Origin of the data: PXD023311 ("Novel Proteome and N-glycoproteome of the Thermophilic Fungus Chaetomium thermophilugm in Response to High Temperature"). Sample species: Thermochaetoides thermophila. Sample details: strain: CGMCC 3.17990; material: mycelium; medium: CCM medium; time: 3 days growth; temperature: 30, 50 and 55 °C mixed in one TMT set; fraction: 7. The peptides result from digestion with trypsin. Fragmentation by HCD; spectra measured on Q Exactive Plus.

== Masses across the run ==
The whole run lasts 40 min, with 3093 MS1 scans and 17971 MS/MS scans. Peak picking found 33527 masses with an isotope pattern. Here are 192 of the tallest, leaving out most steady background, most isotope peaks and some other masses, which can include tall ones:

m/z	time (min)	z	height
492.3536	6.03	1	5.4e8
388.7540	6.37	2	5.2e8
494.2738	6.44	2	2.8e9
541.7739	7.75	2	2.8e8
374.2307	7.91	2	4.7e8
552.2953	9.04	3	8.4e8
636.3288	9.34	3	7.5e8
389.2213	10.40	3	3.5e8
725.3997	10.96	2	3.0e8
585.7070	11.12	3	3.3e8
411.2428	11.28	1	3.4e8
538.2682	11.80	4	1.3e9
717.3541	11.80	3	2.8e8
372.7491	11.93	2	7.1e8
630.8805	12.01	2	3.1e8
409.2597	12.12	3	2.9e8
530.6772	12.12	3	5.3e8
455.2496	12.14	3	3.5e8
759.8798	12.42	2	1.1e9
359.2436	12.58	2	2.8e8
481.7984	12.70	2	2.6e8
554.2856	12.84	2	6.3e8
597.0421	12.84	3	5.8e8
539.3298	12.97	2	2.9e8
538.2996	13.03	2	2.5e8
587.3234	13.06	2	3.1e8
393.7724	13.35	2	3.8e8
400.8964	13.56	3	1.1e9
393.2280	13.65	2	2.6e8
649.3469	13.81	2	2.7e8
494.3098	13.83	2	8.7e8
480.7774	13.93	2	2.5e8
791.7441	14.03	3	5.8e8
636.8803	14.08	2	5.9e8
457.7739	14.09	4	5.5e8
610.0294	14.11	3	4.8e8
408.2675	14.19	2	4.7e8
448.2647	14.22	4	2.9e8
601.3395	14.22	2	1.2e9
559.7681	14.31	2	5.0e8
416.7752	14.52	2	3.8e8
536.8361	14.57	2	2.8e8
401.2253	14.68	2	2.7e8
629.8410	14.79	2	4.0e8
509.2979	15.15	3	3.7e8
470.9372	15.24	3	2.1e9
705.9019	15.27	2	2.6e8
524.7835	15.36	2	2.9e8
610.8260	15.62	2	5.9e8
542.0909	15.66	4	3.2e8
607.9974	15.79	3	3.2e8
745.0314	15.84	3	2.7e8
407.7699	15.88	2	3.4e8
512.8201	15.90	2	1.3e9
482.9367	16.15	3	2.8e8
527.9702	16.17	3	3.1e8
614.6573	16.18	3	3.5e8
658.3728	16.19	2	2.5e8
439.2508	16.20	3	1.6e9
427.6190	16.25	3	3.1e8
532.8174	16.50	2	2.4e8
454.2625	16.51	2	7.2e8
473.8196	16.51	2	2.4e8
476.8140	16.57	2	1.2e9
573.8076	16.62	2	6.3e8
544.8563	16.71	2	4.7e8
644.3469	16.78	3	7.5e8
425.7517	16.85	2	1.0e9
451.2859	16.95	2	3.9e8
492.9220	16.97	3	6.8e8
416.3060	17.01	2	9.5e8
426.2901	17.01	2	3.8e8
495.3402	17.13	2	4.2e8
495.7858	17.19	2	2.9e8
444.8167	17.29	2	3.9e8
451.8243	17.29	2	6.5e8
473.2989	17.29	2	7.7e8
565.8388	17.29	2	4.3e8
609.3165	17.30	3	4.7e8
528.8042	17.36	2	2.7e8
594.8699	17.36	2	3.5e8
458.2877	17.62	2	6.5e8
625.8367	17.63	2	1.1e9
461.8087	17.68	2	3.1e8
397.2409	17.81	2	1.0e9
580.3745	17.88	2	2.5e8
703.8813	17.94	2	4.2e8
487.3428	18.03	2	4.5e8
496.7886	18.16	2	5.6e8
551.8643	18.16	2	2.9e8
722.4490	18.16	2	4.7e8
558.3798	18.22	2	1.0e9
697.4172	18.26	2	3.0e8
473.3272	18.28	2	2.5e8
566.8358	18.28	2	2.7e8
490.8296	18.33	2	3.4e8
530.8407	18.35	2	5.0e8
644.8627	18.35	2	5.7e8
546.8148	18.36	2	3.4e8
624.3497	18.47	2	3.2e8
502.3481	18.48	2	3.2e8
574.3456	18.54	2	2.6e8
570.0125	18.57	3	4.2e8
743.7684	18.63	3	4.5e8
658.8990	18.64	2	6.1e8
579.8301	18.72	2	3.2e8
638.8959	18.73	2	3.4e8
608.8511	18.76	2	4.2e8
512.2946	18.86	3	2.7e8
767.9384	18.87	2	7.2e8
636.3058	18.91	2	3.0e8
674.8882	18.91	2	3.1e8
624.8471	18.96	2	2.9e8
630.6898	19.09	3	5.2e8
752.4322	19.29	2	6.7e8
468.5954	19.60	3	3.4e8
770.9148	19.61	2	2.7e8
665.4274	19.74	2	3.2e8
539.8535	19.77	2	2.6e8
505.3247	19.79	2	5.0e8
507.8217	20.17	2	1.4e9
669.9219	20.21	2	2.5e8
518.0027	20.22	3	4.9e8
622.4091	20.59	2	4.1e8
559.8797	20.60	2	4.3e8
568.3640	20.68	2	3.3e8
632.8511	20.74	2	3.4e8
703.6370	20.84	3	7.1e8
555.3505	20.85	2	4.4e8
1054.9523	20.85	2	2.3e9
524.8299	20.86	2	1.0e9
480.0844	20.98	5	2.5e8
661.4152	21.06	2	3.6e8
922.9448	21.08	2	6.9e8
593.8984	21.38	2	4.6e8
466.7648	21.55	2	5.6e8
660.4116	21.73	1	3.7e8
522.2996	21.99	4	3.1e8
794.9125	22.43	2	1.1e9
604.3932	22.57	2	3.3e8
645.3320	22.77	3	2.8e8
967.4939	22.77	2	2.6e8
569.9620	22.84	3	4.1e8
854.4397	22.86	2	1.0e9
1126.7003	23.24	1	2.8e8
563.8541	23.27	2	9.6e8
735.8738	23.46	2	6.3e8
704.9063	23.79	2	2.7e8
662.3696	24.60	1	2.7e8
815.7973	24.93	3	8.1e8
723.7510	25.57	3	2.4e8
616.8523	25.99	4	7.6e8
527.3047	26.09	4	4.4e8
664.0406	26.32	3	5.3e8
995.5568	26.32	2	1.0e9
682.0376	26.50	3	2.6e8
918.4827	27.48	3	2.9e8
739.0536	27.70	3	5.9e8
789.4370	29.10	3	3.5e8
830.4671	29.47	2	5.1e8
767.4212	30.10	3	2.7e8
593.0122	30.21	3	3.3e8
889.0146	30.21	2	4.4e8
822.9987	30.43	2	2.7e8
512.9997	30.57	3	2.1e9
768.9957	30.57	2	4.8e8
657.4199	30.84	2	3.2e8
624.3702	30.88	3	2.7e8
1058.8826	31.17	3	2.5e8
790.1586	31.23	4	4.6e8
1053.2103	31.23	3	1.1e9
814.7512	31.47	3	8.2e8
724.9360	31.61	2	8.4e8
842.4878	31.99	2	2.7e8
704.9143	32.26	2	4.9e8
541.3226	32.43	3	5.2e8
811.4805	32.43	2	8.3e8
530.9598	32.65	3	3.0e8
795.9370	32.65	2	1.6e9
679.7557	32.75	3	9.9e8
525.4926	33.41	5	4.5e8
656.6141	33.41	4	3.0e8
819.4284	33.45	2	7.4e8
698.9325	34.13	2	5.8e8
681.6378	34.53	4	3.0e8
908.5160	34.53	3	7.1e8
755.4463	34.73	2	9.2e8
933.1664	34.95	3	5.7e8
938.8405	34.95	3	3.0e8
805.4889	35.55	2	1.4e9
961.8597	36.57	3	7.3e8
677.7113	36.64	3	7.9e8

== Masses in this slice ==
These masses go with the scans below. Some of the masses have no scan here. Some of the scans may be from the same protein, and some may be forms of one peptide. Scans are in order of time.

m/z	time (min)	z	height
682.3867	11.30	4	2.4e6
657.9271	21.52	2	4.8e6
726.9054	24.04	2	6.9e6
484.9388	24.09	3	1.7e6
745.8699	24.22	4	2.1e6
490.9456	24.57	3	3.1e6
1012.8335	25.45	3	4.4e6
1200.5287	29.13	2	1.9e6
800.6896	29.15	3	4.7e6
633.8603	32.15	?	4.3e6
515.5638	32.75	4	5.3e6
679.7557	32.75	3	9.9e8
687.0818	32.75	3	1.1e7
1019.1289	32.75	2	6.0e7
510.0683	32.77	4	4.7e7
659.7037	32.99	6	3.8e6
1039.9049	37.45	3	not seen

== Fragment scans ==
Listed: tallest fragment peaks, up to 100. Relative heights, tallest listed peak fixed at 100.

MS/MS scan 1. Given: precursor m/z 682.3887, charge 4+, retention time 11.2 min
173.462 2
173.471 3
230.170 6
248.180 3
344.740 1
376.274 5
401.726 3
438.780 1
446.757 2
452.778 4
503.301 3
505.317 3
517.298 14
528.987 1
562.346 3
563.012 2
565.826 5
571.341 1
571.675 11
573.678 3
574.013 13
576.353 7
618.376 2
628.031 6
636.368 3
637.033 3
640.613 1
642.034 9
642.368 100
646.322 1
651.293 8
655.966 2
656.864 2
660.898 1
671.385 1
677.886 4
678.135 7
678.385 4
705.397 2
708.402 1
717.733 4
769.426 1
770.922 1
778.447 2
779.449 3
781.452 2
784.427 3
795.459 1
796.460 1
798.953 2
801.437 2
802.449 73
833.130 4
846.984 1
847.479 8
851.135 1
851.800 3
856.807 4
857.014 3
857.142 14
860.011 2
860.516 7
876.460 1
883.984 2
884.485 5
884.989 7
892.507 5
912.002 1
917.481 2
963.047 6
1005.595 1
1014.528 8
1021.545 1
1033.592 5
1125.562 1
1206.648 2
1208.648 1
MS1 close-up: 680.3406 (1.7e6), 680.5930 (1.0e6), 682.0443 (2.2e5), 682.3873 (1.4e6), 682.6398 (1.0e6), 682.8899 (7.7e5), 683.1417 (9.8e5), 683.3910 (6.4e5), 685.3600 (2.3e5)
Top hit: (tmt)-TK(tmt)SEEPPK(tmt)QPDPEAEK(tmt) [confident]
Protein: WIBG Mago-binding domain-containing protein (CTHT_0056420, G0SC95, Chaetomium thermophilum)
Ion assignments:
376.274 y1 +K(tmt)
505.317 y2 +E
576.353 y3 +A
705.397 y4 +E
802.449 y5 +P
401.726 y5^2+
917.481 y6 +D
1014.528 y7 +P
798.953 y10^2+ +PK(tmt)Q
847.479 y11^2+ +P
912.002 y12^2+ +E
344.740 b2^2+ +(tmt)-TK(tmt)
452.778 b4^2+ +SE
1033.592 b5 +E
517.298 b5^2+
565.826 b6^2+ +P
528.987 b8^3+ +PK(tmt)
857.014 b9^2+ +Q
571.675 b9^3+
963.047 b11^2+ +PD
642.368 b11^3+
717.733 b13^3+ +PE
784.427 b15^3+ +AE
1125.562 y8-NH3
1005.595 a5
677.886 precursor-H2O^4+
678.135 precursor-NH3^4+
795.459 int PK(tmt)QPD
892.507 int PPK(tmt)QPD
230.170 whole tag
678.385 precursor-NH3^4+ isotope

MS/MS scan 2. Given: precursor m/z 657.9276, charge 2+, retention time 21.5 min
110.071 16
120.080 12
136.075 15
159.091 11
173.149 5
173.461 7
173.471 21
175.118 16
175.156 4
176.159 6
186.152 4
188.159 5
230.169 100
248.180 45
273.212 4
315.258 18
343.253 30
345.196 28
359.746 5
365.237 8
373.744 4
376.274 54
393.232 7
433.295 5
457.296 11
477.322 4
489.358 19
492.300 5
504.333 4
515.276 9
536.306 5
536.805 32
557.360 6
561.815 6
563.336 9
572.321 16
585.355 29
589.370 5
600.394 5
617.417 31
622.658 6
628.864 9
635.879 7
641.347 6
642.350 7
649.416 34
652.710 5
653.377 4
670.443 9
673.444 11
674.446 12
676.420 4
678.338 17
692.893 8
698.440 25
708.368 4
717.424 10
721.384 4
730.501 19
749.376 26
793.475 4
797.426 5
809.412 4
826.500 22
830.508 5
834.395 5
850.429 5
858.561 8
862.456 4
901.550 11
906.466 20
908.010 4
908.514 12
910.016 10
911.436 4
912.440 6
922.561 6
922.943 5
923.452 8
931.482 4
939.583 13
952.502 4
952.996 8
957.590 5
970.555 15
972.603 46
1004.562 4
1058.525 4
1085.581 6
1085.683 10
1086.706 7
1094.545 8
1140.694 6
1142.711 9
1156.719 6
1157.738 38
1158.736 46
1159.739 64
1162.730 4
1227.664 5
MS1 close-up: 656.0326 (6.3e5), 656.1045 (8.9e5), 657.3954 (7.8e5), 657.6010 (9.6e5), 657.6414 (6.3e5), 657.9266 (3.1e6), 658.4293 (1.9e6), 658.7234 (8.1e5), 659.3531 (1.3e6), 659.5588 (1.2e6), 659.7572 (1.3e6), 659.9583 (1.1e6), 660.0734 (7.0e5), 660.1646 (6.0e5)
Top hit: (tmt)-INQIQLK(tmt) [confident]
Protein: Ubiquitin ligase activity-like protein (CTHT_0025600, G0S608, Chaetomium thermophilum)
Ion assignments:
376.274 y1 +K(tmt)
489.358 y2 +L
617.417 y3 +Q
730.501 y4 +I
858.561 y5 +Q
972.603 y6 +N
343.253 b1 +(tmt)-I
457.296 b2 +N
585.355 b3 +Q
698.440 b4 +I
826.500 b5 +Q
939.583 b6 +L
600.394 y3-NH3
922.561 b6-NH3
315.258 a1
557.360 a3
670.443 a4
649.416 precursor-NH3^2+
230.169 whole tag

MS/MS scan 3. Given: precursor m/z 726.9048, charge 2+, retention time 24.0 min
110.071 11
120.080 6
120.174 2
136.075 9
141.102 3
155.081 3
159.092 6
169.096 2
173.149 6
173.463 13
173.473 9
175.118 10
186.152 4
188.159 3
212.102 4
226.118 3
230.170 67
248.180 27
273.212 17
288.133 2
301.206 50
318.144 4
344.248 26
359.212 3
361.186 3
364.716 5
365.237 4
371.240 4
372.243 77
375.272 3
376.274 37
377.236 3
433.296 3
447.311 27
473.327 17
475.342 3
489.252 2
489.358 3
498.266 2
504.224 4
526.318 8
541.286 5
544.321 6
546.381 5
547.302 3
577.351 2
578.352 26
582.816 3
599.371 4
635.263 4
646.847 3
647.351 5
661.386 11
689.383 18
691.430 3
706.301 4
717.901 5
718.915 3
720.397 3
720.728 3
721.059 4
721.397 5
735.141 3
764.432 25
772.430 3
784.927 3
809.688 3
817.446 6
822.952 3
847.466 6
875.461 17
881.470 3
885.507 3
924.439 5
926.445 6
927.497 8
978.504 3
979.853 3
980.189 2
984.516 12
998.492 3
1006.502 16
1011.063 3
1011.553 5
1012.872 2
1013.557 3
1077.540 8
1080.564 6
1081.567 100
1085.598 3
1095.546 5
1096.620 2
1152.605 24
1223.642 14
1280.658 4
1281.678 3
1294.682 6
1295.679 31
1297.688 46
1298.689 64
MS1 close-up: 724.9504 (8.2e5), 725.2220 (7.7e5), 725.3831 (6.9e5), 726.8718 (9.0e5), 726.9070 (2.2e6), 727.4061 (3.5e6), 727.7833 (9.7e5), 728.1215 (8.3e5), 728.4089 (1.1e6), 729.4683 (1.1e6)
Top hit: (tmt)-AAPGYWMAK(tmt) [confident]
Protein: Alpha-1,4 glucan phosphorylase (CTHT_0039120, G0S3W5, Chaetomium thermophilum)
Ion assignments:
376.274 y1 +K(tmt)
447.311 y2 +A
578.352 y3 +M
764.432 y4 +W
927.497 y5 +Y
984.516 y6 +G
1081.567 y7 +P
541.286 y7^2+
1152.605 y8 +A
301.206 b1 +(tmt)-A
372.243 b2 +A
526.318 b4 +PG
689.383 b5 +Y
875.461 b6 +W
1006.502 b7 +M
1077.540 b8 +A
273.212 a1
344.248 a2
661.386 a5
847.466 a6
978.504 a7
717.901 precursor-H2O^2+
141.102 int AP-CO
155.081 int PG
169.096 int AP
226.118 int APG
318.144 int PGY
504.224 int PGYW
635.263 int PGYWM
706.301 int PGYWMA
136.075 immonium Y
159.092 immonium W
230.170 whole tag

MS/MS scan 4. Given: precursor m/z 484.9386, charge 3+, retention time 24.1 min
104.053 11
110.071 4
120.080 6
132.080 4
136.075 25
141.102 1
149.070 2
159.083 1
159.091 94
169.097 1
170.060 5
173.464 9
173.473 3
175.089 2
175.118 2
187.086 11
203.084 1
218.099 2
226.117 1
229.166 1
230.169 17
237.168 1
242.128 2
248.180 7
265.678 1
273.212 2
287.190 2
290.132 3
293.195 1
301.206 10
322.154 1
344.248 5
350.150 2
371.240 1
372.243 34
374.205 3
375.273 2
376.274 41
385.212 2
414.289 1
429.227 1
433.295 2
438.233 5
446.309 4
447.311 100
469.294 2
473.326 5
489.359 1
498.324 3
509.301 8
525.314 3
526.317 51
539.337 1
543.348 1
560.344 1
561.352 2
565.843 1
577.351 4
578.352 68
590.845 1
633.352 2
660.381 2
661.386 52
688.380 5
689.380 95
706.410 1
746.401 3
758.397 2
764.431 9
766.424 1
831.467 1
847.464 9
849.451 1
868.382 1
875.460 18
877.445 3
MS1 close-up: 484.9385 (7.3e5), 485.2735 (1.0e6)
Same neutral mass as scan 3, at another charge and at about the same time. Recurring here: that scan's b2, b4, b5, b6, y1, y2, y3 and y4.
Top hit: (tmt)-AAPGYWMAK(tmt) [confident]
Protein: Alpha-1,4 glucan phosphorylase (CTHT_0039120, G0S3W5, Chaetomium thermophilum)
Ion assignments:
376.274 y1 +K(tmt)
447.311 y2 +A
578.352 y3 +M
764.431 y4 +W
301.206 b1 +(tmt)-A
372.243 b2 +A
469.294 b3 +P
526.317 b4 +G
689.380 b5 +Y
875.460 b6 +W
560.344 y3-H2O
374.205 y4-NH3^2+
273.212 a1
344.248 a2
498.324 a4
661.386 a5
847.464 a6
141.102 int AP-CO
169.097 int AP
175.089 int MA-CO
203.084 int MA
226.117 int APG
322.154 int YW-CO
350.150 int YW
104.053 immonium M
136.075 immonium Y
159.091 immonium W
230.169 whole tag

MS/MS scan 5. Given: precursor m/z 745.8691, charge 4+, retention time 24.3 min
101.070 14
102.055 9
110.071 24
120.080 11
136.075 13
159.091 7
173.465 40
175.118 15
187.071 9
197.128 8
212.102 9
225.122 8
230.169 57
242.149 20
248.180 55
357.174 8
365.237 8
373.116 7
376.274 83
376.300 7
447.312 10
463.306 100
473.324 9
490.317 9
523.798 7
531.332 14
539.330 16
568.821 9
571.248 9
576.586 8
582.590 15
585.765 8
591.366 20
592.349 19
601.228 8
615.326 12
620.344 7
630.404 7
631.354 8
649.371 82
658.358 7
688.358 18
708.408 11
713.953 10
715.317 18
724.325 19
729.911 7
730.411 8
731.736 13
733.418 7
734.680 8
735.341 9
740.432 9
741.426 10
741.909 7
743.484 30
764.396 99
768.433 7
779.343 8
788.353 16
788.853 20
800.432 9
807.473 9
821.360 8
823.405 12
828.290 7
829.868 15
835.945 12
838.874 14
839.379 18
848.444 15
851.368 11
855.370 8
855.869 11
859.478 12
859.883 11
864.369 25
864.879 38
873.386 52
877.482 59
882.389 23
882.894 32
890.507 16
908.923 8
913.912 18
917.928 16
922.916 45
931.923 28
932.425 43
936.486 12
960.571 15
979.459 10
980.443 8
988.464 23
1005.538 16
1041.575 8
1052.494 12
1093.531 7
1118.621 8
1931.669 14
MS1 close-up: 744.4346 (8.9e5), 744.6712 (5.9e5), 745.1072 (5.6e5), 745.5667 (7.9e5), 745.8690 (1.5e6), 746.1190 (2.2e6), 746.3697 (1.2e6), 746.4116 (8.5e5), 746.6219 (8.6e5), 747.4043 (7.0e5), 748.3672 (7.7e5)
Top hit: (tmt)-EGN(deam)DLYHEMQQTSVIQLDGESK(tmt) [leaning]; (tmt)-EGNDLYHEMQ(deam)QTSVIQLDGESK(tmt) [doubtful]
These differ only in where the modification sits.
Protein: ATP synthase subunit beta (CTHT_0006240, G0RYC9, Chaetomium thermophilum)
Ion assignments, assuming the first:
376.274 y1 +K(tmt)
463.306 y2 +S
592.349 y3 +E
649.371 y4 +G
764.396 y5 +D
877.482 y6 +L
1005.538 y7 +Q
1118.621 y8 +I
724.325 b10^2+
788.353 b11^2+ +Q
838.874 b12^2+ +T
882.389 b13^2+ +S
931.923 b14^2+ +V
988.464 b15^2+ +I
1052.494 b16^2+ +Q
631.354 y4-H2O
859.478 y6-H2O
585.765 b8-H2O^2+
715.317 b10-H2O^2+
779.343 b11-H2O^2+
829.868 b12-H2O^2+
873.386 b13-H2O^2+
922.916 b14-H2O^2+
979.459 b15-H2O^2+
187.071 int GE
242.149 int IQ
357.174 int QLD
101.070 immonium Q
102.055 immonium E
110.071 immonium H
136.075 immonium Y
230.169 whole tag
788.853 b11^2+ isotope
839.379 b12^2+ isotope
882.894 b13^2+ isotope
932.425 b14^2+ isotope

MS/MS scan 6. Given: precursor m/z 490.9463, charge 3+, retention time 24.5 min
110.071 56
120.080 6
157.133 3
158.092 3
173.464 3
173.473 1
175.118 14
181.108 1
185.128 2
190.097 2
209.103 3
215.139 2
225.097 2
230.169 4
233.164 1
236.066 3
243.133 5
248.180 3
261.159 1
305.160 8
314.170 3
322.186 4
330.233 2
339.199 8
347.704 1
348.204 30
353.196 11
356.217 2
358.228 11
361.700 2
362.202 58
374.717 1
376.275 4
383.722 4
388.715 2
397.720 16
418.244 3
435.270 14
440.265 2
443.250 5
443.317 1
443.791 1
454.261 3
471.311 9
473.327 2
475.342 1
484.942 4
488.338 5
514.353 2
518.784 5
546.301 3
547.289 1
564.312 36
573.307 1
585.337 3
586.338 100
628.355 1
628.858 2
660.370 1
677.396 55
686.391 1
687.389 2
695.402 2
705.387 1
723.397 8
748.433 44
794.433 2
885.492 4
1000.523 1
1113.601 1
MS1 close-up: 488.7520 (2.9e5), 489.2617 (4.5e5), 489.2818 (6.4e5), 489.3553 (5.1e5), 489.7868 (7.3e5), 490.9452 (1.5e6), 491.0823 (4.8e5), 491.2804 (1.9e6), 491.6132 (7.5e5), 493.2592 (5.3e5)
Top hit: (tmt)-QLDHAIELFR [confident]
Protein: Ubiquitin ligase activity-like protein (CTHT_0025600, G0S608, Chaetomium thermophilum)
Ion assignments:
175.118 y1 +R
322.186 y2 +F
435.270 y3 +L
564.312 y4 +E
677.396 y5 +I
339.199 y5^2+
748.433 y6 +A
374.717 y6^2+
885.492 y7 +H
443.250 y7^2+
1000.523 y8 +D
1113.601 y9 +L
358.228 b1 +(tmt)-Q
471.311 b2 +L
586.338 b3 +D
723.397 b4 +H
362.202 b4^2+
794.433 b5 +A
397.720 b5^2+
454.261 b6^2+ +I
518.784 b7^2+ +E
158.092 y1-NH3
305.160 y2-NH3
418.244 y3-NH3
546.301 y4-H2O
547.289 y4-NH3
660.370 y5-NH3
705.387 b4-H2O
353.196 b4-H2O^2+
388.715 b5-H2O^2+
330.233 a1
443.317 a2
695.402 a4
484.942 precursor-H2O^3+
157.133 int AI-CO
181.108 int HA-CO
185.128 int AI
209.103 int HA
215.139 int IE-CO
233.164 int LF-CO
243.133 int IE
261.159 int LF
314.170 int AIE
356.217 int IEL
110.071 immonium H
120.080 immonium F
230.169 whole tag

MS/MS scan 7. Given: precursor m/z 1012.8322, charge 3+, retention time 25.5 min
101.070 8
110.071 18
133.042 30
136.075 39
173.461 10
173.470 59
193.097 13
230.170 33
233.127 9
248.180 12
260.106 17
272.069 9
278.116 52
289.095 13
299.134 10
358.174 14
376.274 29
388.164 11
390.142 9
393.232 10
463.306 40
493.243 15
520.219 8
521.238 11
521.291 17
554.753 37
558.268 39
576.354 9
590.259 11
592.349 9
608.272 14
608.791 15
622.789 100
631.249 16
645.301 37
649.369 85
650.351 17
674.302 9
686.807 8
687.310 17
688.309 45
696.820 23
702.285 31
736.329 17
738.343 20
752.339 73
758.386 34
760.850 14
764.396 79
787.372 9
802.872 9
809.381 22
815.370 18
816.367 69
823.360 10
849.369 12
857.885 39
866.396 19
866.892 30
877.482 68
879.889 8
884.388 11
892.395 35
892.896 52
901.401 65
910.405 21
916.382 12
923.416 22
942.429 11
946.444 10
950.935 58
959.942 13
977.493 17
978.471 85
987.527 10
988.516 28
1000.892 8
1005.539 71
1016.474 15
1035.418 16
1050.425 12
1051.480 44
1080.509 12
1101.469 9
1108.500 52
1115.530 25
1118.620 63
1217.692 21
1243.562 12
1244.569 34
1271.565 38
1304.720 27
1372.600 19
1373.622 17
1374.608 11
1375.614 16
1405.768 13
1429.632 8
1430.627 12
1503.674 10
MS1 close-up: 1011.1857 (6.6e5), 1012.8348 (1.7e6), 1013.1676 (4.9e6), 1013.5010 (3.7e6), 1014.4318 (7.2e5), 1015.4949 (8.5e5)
Top hit: not identified

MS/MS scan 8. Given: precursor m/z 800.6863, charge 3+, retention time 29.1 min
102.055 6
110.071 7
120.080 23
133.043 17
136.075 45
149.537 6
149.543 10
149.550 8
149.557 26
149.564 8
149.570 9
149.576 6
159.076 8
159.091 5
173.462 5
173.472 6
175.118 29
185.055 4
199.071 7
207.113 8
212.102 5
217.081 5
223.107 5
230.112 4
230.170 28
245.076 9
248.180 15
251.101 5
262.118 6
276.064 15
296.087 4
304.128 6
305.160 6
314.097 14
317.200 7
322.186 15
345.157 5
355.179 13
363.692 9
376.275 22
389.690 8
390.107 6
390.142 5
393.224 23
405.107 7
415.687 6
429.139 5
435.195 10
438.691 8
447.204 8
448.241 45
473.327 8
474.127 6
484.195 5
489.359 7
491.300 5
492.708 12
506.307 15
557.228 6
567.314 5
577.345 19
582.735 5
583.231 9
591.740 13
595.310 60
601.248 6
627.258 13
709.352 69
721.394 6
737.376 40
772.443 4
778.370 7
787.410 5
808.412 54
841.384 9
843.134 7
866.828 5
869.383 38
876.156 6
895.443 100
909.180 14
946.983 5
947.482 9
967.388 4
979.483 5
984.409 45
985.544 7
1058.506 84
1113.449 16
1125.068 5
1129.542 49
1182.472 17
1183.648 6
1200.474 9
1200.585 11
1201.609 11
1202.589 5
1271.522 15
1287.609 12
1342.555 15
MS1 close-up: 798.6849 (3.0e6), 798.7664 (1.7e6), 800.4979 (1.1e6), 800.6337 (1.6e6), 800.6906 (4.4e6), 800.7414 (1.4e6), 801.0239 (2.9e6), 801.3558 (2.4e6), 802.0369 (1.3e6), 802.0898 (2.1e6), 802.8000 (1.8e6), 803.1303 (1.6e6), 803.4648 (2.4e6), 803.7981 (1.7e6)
Top hit: (tmt)-SMFNC(cam)DESAAYSAC(cam)ALAFR [fairly confident]
Protein: Alpha-1,4 glucan phosphorylase (CTHT_0039120, G0S3W5, Chaetomium thermophilum)
Ion assignments:
175.118 y1 +R
322.186 y2 +F
393.224 y3 +A
506.307 y4 +L
577.345 y5 +A
737.376 y6 +C(cam)
808.412 y7 +A
895.443 y8 +S
1058.506 y9 +Y
1129.542 y10 +A
1200.585 y11 +A
1287.609 y12 +S
317.200 b1 +(tmt)-S
448.241 b2 +M
595.310 b3 +F
709.352 b4 +N
869.383 b5 +C(cam)
984.409 b6 +D
1113.449 b7 +E
1200.474 b8 +S
1271.522 b9 +A
1342.555 b10 +A
305.160 y2-NH3
967.388 b6-NH3
1182.472 b8-H2O
567.314 a3
841.384 a5
159.076 int SA
199.071 int ES-H2O
212.102 int SAA-H2O
217.081 int ES
223.107 int YS-CO
230.112 int SAA
245.076 int DE
251.101 int YS
262.118 int FN
276.064 int C(cam)D
345.157 int C(cam)AL
390.107 int NC(cam)D
390.142 int SAC(cam)A
405.107 int C(cam)DE
102.055 immonium E
120.080 immonium F
133.043 immonium C(cam)
136.075 immonium Y
230.170 whole tag

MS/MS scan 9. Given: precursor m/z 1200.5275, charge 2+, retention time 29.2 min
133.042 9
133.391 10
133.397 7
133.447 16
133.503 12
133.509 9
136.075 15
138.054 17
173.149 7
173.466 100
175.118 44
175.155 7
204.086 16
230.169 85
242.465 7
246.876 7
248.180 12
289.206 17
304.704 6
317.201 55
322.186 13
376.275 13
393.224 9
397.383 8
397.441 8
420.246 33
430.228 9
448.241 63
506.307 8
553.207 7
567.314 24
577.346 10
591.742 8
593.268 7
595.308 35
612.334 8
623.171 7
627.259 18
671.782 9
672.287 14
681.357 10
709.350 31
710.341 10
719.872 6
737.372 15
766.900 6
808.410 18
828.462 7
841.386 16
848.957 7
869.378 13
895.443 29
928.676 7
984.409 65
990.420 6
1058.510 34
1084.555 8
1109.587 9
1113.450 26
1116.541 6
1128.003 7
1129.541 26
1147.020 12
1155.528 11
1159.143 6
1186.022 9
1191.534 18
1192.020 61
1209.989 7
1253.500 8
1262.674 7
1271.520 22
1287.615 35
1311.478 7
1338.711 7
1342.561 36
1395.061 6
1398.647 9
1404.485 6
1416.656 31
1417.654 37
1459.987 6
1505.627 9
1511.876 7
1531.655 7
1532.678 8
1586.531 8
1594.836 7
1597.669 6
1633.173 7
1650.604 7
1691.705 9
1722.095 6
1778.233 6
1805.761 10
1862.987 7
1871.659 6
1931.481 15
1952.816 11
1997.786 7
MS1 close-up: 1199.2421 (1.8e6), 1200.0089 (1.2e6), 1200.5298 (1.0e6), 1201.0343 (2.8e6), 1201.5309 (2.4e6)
Same neutral mass as scan 8, at another charge and at about the same time. Shared peaks include that scan's y4, y5, y6, y7, y8, y9, y10 and y12.
Top hit: (tmt)-SMFNC(cam)DESAAYSAC(cam)ALAFR [confident]
Protein: Alpha-1,4 glucan phosphorylase (CTHT_0039120, G0S3W5, Chaetomium thermophilum)
Ion assignments:
175.118 y1 +R
322.186 y2 +F
393.224 y3 +A
506.307 y4 +L
577.346 y5 +A
737.372 y6 +C(cam)
808.410 y7 +A
895.443 y8 +S
1058.510 y9 +Y
1129.541 y10 +A
1287.615 y12 +SA
1416.656 y13 +E
1691.705 y15 +C(cam)D
1805.761 y16 +N
1952.816 y17 +F
317.201 b1 +(tmt)-S
448.241 b2 +M
595.308 b3 +F
709.350 b4 +N
869.378 b5 +C(cam)
984.409 b6 +D
1113.450 b7 +E
1271.520 b9 +SA
1342.561 b10 +A
1505.627 b11 +Y
1398.647 y13-H2O
430.228 b2-H2O
1253.500 b9-H2O
289.206 a1
420.246 a2
567.314 a3
681.357 a4
841.386 a5
1191.534 precursor-H2O^2+
1192.020 precursor-NH3^2+
133.042 immonium C(cam)
136.075 immonium Y
230.169 whole tag
1417.654 y13 isotope

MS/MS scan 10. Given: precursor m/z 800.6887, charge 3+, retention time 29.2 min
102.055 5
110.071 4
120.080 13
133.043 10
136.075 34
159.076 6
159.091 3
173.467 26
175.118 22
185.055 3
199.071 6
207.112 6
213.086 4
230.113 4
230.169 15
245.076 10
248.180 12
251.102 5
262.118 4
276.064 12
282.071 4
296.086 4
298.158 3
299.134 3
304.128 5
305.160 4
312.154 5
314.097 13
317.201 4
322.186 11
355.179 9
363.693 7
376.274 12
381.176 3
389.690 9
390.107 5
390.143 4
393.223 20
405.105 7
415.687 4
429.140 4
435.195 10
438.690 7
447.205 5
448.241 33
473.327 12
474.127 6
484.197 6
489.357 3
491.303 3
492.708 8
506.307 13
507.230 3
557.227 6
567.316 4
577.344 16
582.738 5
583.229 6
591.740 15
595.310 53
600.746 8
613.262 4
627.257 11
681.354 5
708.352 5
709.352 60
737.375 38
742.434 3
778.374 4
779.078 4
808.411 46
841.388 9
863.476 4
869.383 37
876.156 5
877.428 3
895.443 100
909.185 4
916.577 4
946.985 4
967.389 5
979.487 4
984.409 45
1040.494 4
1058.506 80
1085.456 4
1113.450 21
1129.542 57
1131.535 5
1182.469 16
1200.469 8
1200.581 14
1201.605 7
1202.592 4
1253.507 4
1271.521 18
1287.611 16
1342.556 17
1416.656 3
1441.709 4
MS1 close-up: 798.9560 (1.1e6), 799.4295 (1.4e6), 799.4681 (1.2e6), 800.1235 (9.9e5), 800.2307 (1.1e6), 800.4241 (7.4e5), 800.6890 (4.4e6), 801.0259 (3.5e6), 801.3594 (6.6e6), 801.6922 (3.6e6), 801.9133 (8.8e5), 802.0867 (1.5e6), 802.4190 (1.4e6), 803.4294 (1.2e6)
Same neutral mass as scan 9, at another charge and at about the same time. The peaks in common include that scan's y5, y6, y7, y8, y9, y10, y12 and y13.
Top hit: (tmt)-SMFNC(cam)DESAAYSAC(cam)ALAFR [confident]
Protein: Alpha-1,4 glucan phosphorylase (CTHT_0039120, G0S3W5, Chaetomium thermophilum)
Ion assignments:
175.118 y1 +R
322.186 y2 +F
393.223 y3 +A
506.307 y4 +L
577.344 y5 +A
737.375 y6 +C(cam)
808.411 y7 +A
895.443 y8 +S
1058.506 y9 +Y
1129.542 y10 +A
1200.581 y11 +A
1287.611 y12 +S
1416.656 y13 +E
317.201 b1 +(tmt)-S
448.241 b2 +M
595.310 b3 +F
709.352 b4 +N
869.383 b5 +C(cam)
984.409 b6 +D
1113.450 b7 +E
1271.521 b9 +SA
1342.556 b10 +A
305.160 y2-NH3
877.428 y8-H2O
1040.494 y9-H2O
967.389 b6-NH3
1182.469 b8-H2O
1253.507 b9-H2O
567.316 a3
681.354 a4
841.388 a5
1085.456 a7
159.076 int SA
230.113 int SAA
245.076 int DE
251.102 int YS
262.118 int FN
276.064 int C(cam)D
390.107 int NC(cam)D
390.143 int SAC(cam)A
405.105 int C(cam)DE
102.055 immonium E
120.080 immonium F
133.043 immonium C(cam)
136.075 immonium Y
230.169 whole tag

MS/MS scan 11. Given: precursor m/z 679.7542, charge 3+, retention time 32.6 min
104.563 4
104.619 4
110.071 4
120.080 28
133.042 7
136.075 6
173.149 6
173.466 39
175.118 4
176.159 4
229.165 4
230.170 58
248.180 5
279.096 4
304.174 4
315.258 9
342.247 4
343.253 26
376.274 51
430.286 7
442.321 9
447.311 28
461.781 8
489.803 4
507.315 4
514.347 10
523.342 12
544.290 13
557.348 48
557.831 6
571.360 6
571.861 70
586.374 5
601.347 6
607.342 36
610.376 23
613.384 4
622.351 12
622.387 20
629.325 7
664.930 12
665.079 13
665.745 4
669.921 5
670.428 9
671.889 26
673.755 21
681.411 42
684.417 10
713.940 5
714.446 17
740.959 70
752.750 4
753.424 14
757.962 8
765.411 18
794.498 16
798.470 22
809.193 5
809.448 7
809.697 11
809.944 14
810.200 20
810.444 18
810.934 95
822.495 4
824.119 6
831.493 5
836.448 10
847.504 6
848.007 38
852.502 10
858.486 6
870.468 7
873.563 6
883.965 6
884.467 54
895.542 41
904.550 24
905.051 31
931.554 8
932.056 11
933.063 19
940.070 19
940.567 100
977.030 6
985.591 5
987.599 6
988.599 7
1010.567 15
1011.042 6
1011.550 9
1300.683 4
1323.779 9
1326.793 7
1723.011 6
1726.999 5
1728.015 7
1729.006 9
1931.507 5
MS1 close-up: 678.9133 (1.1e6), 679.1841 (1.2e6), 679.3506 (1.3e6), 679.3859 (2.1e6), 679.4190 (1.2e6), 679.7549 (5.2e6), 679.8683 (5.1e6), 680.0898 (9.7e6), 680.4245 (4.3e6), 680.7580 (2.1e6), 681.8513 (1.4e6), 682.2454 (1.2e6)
Top hit: (tmt)-LVDLK(tmt)DTIASFK(tmt) [confident]
Protein: ATP synthase subunit beta (CTHT_0006240, G0RYC9, Chaetomium thermophilum)
Ion assignments:
376.274 y1 +K(tmt)
523.342 y2 +F
610.376 y3 +S
681.411 y4 +A
794.498 y5 +I
895.542 y6 +T
1010.567 y7 +D
684.417 y8^2+ +K(tmt)
740.959 y9^2+ +L
798.470 y10^2+ +D
848.007 y11^2+ +V
343.253 b1 +(tmt)-L
442.321 b2 +V
557.348 b3 +D
670.428 b4 +L
514.347 b5^2+ +K(tmt)
571.861 b6^2+ +D
622.387 b7^2+ +T
714.446 b9^2+ +IA
757.962 b10^2+ +S
831.493 b11^2+ +F
613.384 b7-H2O^2+
669.921 b8-H2O^2+
822.495 b11-H2O^2+
315.258 a1
673.755 precursor-H2O^3+
586.374 int DLK(tmt)
120.080 immonium F
230.170 whole tag
Apparently also in the isolation window: (tmt)-ANEVNK(tmt)EVYDFLASAC(cam)AK(tmt)/4 at m/z 679.87, with y2 447.311, b3 544.290, y3 607.342, y5 765.411, y6 836.448

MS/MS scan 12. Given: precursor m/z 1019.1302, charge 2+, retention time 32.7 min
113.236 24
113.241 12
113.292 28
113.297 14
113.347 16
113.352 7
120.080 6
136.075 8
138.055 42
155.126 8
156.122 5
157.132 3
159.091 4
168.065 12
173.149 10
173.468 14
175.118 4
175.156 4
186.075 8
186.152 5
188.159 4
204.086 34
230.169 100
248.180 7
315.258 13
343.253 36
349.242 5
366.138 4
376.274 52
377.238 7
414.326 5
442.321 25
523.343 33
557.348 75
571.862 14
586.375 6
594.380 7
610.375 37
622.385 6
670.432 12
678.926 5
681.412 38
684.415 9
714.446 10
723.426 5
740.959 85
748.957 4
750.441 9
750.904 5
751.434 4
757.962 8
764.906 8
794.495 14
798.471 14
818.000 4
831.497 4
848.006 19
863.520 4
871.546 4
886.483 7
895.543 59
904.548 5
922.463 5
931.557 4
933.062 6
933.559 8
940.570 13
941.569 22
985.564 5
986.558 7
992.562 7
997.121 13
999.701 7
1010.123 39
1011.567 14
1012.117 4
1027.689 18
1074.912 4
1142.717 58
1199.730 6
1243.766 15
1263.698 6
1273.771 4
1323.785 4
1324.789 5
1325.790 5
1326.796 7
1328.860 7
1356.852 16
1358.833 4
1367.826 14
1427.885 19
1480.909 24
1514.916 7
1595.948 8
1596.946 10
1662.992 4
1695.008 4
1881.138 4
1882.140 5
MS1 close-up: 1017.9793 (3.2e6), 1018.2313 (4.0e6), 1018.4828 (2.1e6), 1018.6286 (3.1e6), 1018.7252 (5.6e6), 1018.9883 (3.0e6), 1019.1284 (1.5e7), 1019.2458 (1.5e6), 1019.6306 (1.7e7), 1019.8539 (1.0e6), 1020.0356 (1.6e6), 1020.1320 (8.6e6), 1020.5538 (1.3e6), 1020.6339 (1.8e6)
Same neutral mass as scan 11, at another charge and at about the same time. Shared peaks include scan 11's y3, y4, y5, y6, y8^2+, y9^2+, y10^2+ and y11^2+.
Top hit: (tmt)-LVDLK(tmt)DTIASFK(tmt) [confident]
Protein: ATP synthase subunit beta (CTHT_0006240, G0RYC9, Chaetomium thermophilum)
Ion assignments:
376.274 y1 +K(tmt)
523.343 y2 +F
610.375 y3 +S
681.412 y4 +A
794.495 y5 +I
895.543 y6 +T
1367.826 y8 +K(tmt)D
684.415 y8^2+
1480.909 y9 +L
740.959 y9^2+
1595.948 y10 +D
798.471 y10^2+
1695.008 y11 +V
848.006 y11^2+
343.253 b1 +(tmt)-L
442.321 b2 +V
557.348 b3 +D
670.432 b4 +L
1027.689 b5 +K(tmt)
1142.717 b6 +D
571.862 b6^2+
1243.766 b7 +T
622.385 b7^2+
1356.852 b8 +I
678.926 b8^2+
1427.885 b9 +A
714.446 b9^2+
1514.916 b10 +S
757.962 b10^2+
831.497 b11^2+ +F
992.562 y7-H2O
748.957 b10-H2O^2+
315.258 a1
414.326 a2
999.701 a5
1328.860 a8
1010.123 precursor-H2O^2+
586.375 int DLK(tmt)
120.080 immonium F
230.169 whole tag
1596.946 y10 isotope

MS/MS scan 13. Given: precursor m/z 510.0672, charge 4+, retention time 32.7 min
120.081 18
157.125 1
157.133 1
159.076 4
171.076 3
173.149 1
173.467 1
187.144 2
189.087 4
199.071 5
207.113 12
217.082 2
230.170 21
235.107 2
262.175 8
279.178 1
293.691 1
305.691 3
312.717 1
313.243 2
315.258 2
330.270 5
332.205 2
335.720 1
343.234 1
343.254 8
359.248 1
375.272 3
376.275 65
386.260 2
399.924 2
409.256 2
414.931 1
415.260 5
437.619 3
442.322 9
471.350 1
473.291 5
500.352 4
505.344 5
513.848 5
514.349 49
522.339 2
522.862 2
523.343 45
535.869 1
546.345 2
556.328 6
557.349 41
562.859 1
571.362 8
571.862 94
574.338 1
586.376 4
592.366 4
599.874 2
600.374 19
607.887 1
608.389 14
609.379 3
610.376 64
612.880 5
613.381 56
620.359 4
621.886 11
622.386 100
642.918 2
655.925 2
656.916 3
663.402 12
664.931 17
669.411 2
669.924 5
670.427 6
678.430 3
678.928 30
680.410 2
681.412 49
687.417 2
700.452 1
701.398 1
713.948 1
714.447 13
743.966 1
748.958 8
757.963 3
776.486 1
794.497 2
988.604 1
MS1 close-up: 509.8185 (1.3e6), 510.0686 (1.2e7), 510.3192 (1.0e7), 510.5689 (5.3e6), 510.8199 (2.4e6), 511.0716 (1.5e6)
Same neutral mass as scan 11, in a different charge state and at about the same time. The peaks in common include that scan's b7^2+, b9^2+, b10^2+, y1, y2, y3, y4 and y5.
Top hit: (tmt)-LVDLK(tmt)DTIASFK(tmt) [confident]
Protein: ATP synthase subunit beta (CTHT_0006240, G0RYC9, Chaetomium thermophilum)
Ion assignments:
376.275 y1 +K(tmt)
523.343 y2 +F
262.175 y2^2+
610.376 y3 +S
305.691 y3^2+
681.412 y4 +A
794.497 y5 +I
343.254 b1 +(tmt)-L
442.322 b2 +V
557.349 b3 +D
670.427 b4 +L
514.349 b5^2+ +K(tmt)
571.862 b6^2+ +D
622.386 b7^2+ +T
678.928 b8^2+ +I
714.447 b9^2+ +A
757.963 b10^2+ +S
359.248 y1-NH3
592.366 y3-H2O
663.402 y4-H2O
332.205 y4-H2O^2+
776.486 y5-H2O
505.344 b5-H2O^2+
562.859 b6-H2O^2+
613.381 b7-H2O^2+
669.924 b8-H2O^2+
748.958 b10-H2O^2+
315.258 a1
159.076 int AS
189.087 int DT-CO
199.071 int DT-H2O
207.113 int SF-CO
217.082 int DT
235.107 int SF
471.350 int LK(tmt)
473.291 int K(tmt)D
556.328 int K(tmt)DT-H2O
574.338 int K(tmt)DT
586.376 int DLK(tmt)
701.398 int DLK(tmt)D
120.081 immonium F
230.170 whole tag

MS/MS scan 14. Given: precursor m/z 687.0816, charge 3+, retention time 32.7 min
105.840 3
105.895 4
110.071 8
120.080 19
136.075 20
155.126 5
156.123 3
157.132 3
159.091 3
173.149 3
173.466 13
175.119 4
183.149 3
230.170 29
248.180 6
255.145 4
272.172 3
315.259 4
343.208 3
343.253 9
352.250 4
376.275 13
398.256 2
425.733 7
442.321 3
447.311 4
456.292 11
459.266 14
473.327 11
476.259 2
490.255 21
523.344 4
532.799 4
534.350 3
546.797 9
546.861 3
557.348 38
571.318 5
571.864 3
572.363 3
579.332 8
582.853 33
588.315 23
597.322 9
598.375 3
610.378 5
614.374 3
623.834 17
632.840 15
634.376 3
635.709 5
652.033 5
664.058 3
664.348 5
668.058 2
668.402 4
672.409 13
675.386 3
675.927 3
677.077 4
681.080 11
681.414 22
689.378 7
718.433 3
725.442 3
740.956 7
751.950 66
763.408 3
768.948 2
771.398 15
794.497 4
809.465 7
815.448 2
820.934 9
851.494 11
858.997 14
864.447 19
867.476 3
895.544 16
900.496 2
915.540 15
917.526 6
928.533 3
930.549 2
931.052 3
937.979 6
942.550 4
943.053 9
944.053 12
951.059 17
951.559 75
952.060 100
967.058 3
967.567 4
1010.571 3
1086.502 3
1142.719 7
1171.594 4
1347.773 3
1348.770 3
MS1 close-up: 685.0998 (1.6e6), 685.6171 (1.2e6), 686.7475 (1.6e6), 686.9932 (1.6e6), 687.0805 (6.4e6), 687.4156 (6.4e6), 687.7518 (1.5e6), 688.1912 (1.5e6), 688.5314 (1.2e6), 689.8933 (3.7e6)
Top hit: unassigned

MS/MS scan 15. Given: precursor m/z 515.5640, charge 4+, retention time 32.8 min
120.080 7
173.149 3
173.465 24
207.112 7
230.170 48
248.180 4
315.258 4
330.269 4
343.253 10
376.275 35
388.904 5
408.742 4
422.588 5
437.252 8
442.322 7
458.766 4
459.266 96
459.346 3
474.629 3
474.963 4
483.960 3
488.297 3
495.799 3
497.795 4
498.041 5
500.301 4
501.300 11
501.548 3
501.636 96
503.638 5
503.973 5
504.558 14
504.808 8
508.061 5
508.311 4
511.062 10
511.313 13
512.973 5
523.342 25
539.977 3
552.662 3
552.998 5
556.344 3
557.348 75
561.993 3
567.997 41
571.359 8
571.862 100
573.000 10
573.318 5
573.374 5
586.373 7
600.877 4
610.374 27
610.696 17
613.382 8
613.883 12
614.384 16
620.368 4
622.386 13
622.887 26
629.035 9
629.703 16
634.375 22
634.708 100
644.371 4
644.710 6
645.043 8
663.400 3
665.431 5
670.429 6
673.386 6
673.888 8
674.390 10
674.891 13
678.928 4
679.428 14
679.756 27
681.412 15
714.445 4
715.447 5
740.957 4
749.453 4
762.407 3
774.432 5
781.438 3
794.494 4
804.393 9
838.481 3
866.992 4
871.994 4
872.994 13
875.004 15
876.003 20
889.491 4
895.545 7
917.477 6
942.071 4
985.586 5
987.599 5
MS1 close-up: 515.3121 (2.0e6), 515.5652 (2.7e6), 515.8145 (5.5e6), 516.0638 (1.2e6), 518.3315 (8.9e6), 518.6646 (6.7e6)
Top hit: no reliable match

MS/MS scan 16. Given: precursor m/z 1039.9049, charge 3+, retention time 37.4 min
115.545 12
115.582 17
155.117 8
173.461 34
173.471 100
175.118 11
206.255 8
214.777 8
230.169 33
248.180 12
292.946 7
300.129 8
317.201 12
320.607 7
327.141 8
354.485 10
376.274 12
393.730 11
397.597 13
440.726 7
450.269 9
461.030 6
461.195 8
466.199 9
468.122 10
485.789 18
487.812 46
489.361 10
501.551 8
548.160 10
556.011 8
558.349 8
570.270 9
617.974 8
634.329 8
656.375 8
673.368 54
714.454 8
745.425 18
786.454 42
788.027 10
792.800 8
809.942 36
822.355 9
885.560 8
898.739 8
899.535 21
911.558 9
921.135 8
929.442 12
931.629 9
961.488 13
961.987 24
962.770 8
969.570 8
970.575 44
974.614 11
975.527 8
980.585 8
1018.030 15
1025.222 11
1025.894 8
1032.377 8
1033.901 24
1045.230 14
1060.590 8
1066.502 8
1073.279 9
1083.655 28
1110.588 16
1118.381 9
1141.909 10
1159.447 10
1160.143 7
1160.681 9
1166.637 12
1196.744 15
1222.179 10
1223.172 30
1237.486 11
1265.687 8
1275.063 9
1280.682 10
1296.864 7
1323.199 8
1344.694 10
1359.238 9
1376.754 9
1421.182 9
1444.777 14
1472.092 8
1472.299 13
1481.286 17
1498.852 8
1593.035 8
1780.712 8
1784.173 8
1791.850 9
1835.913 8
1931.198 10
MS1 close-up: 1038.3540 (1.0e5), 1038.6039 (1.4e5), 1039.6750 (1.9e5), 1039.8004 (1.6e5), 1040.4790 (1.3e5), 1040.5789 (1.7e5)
Top hit: (tmt)-SLQDIIAILGMDELSEADK(tmt)LTVER [confident]
Protein: ATP synthase subunit beta (CTHT_0006240, G0RYC9, Chaetomium thermophilum)
Ion assignments:
175.118 y1 +R
974.614 y6
487.812 y6^2+
1160.681 y8 +AD
1376.754 y10 +SE
745.425 y11^2+ +L
809.942 y12^2+ +E
961.488 y15^2+ +GMD
1018.030 y16^2+ +L
1166.637 y19^2+ +IAI
1223.172 y20^2+ +I
1280.682 y21^2+ +D
317.201 b1 +(tmt)-S
558.349 b3 +LQ
673.368 b4 +D
786.454 b5 +I
899.535 b6 +I
970.575 b7 +A
1083.655 b8 +I
1196.744 b9 +L
1472.299 b23^2+
1033.901 precursor-H2O^3+
230.169 whole tag
961.987 y15^2+ isotope

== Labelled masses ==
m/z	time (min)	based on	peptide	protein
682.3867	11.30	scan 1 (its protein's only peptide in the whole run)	(tmt)-TK(tmt)SEEPPK(tmt)QPDPEAEK(tmt)	WIBG Mago-binding domain-containing protein (G0SC95) (rests on one peptide)
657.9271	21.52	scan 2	(tmt)-INQIQLK(tmt)	Ubiquitin ligase activity-like protein (G0S608)
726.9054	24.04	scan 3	(tmt)-AAPGYWMAK(tmt)	Alpha-1,4 glucan phosphorylase (G0S3W5)
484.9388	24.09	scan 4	(tmt)-AAPGYWMAK(tmt)	Alpha-1,4 glucan phosphorylase (G0S3W5)
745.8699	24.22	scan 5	(tmt)-EGN(deam)DLYHEMQQTSVIQLDGESK(tmt) (site uncertain)	ATP synthase subunit beta (G0RYC9)
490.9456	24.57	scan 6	(tmt)-QLDHAIELFR	Ubiquitin ligase activity-like protein (G0S608)
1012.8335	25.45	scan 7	unknown	-
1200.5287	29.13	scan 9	(tmt)-SMFNC(cam)DESAAYSAC(cam)ALAFR	Alpha-1,4 glucan phosphorylase (G0S3W5)
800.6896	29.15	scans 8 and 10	(tmt)-SMFNC(cam)DESAAYSAC(cam)ALAFR	Alpha-1,4 glucan phosphorylase (G0S3W5)
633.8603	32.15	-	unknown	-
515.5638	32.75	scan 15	unknown	-
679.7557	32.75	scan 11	(tmt)-LVDLK(tmt)DTIASFK(tmt)	ATP synthase subunit beta (G0RYC9)
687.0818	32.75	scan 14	unknown	-
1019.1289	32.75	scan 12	(tmt)-LVDLK(tmt)DTIASFK(tmt)	ATP synthase subunit beta (G0RYC9)
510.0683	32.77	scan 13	(tmt)-LVDLK(tmt)DTIASFK(tmt)	ATP synthase subunit beta (G0RYC9)
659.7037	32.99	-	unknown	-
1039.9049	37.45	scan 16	(tmt)-SLQDIIAILGMDELSEADK(tmt)LTVER	ATP synthase subunit beta (G0RYC9)

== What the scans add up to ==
- Scans 2 and 6: 2 peptides of Ubiquitin ligase activity-like protein (CTHT_0025600, G0S608, Chaetomium thermophilum). These scans cover residues 560-569 and 806-812 of its 895 residues.
- Scans 3, 4, 8, 9 and 10: 2 peptides of Alpha-1,4 glucan phosphorylase (CTHT_0039120, G0S3W5, Chaetomium thermophilum). These scans cover residues 93-111 and 662-670 of its 885 residues.
- Scans 5, 11, 12, 13 and 16: 3 peptides of ATP synthase subunit beta (CTHT_0006240, G0RYC9, Chaetomium thermophilum). These scans cover residues 235-256, 425-448 and 473-484 of its 524 residues.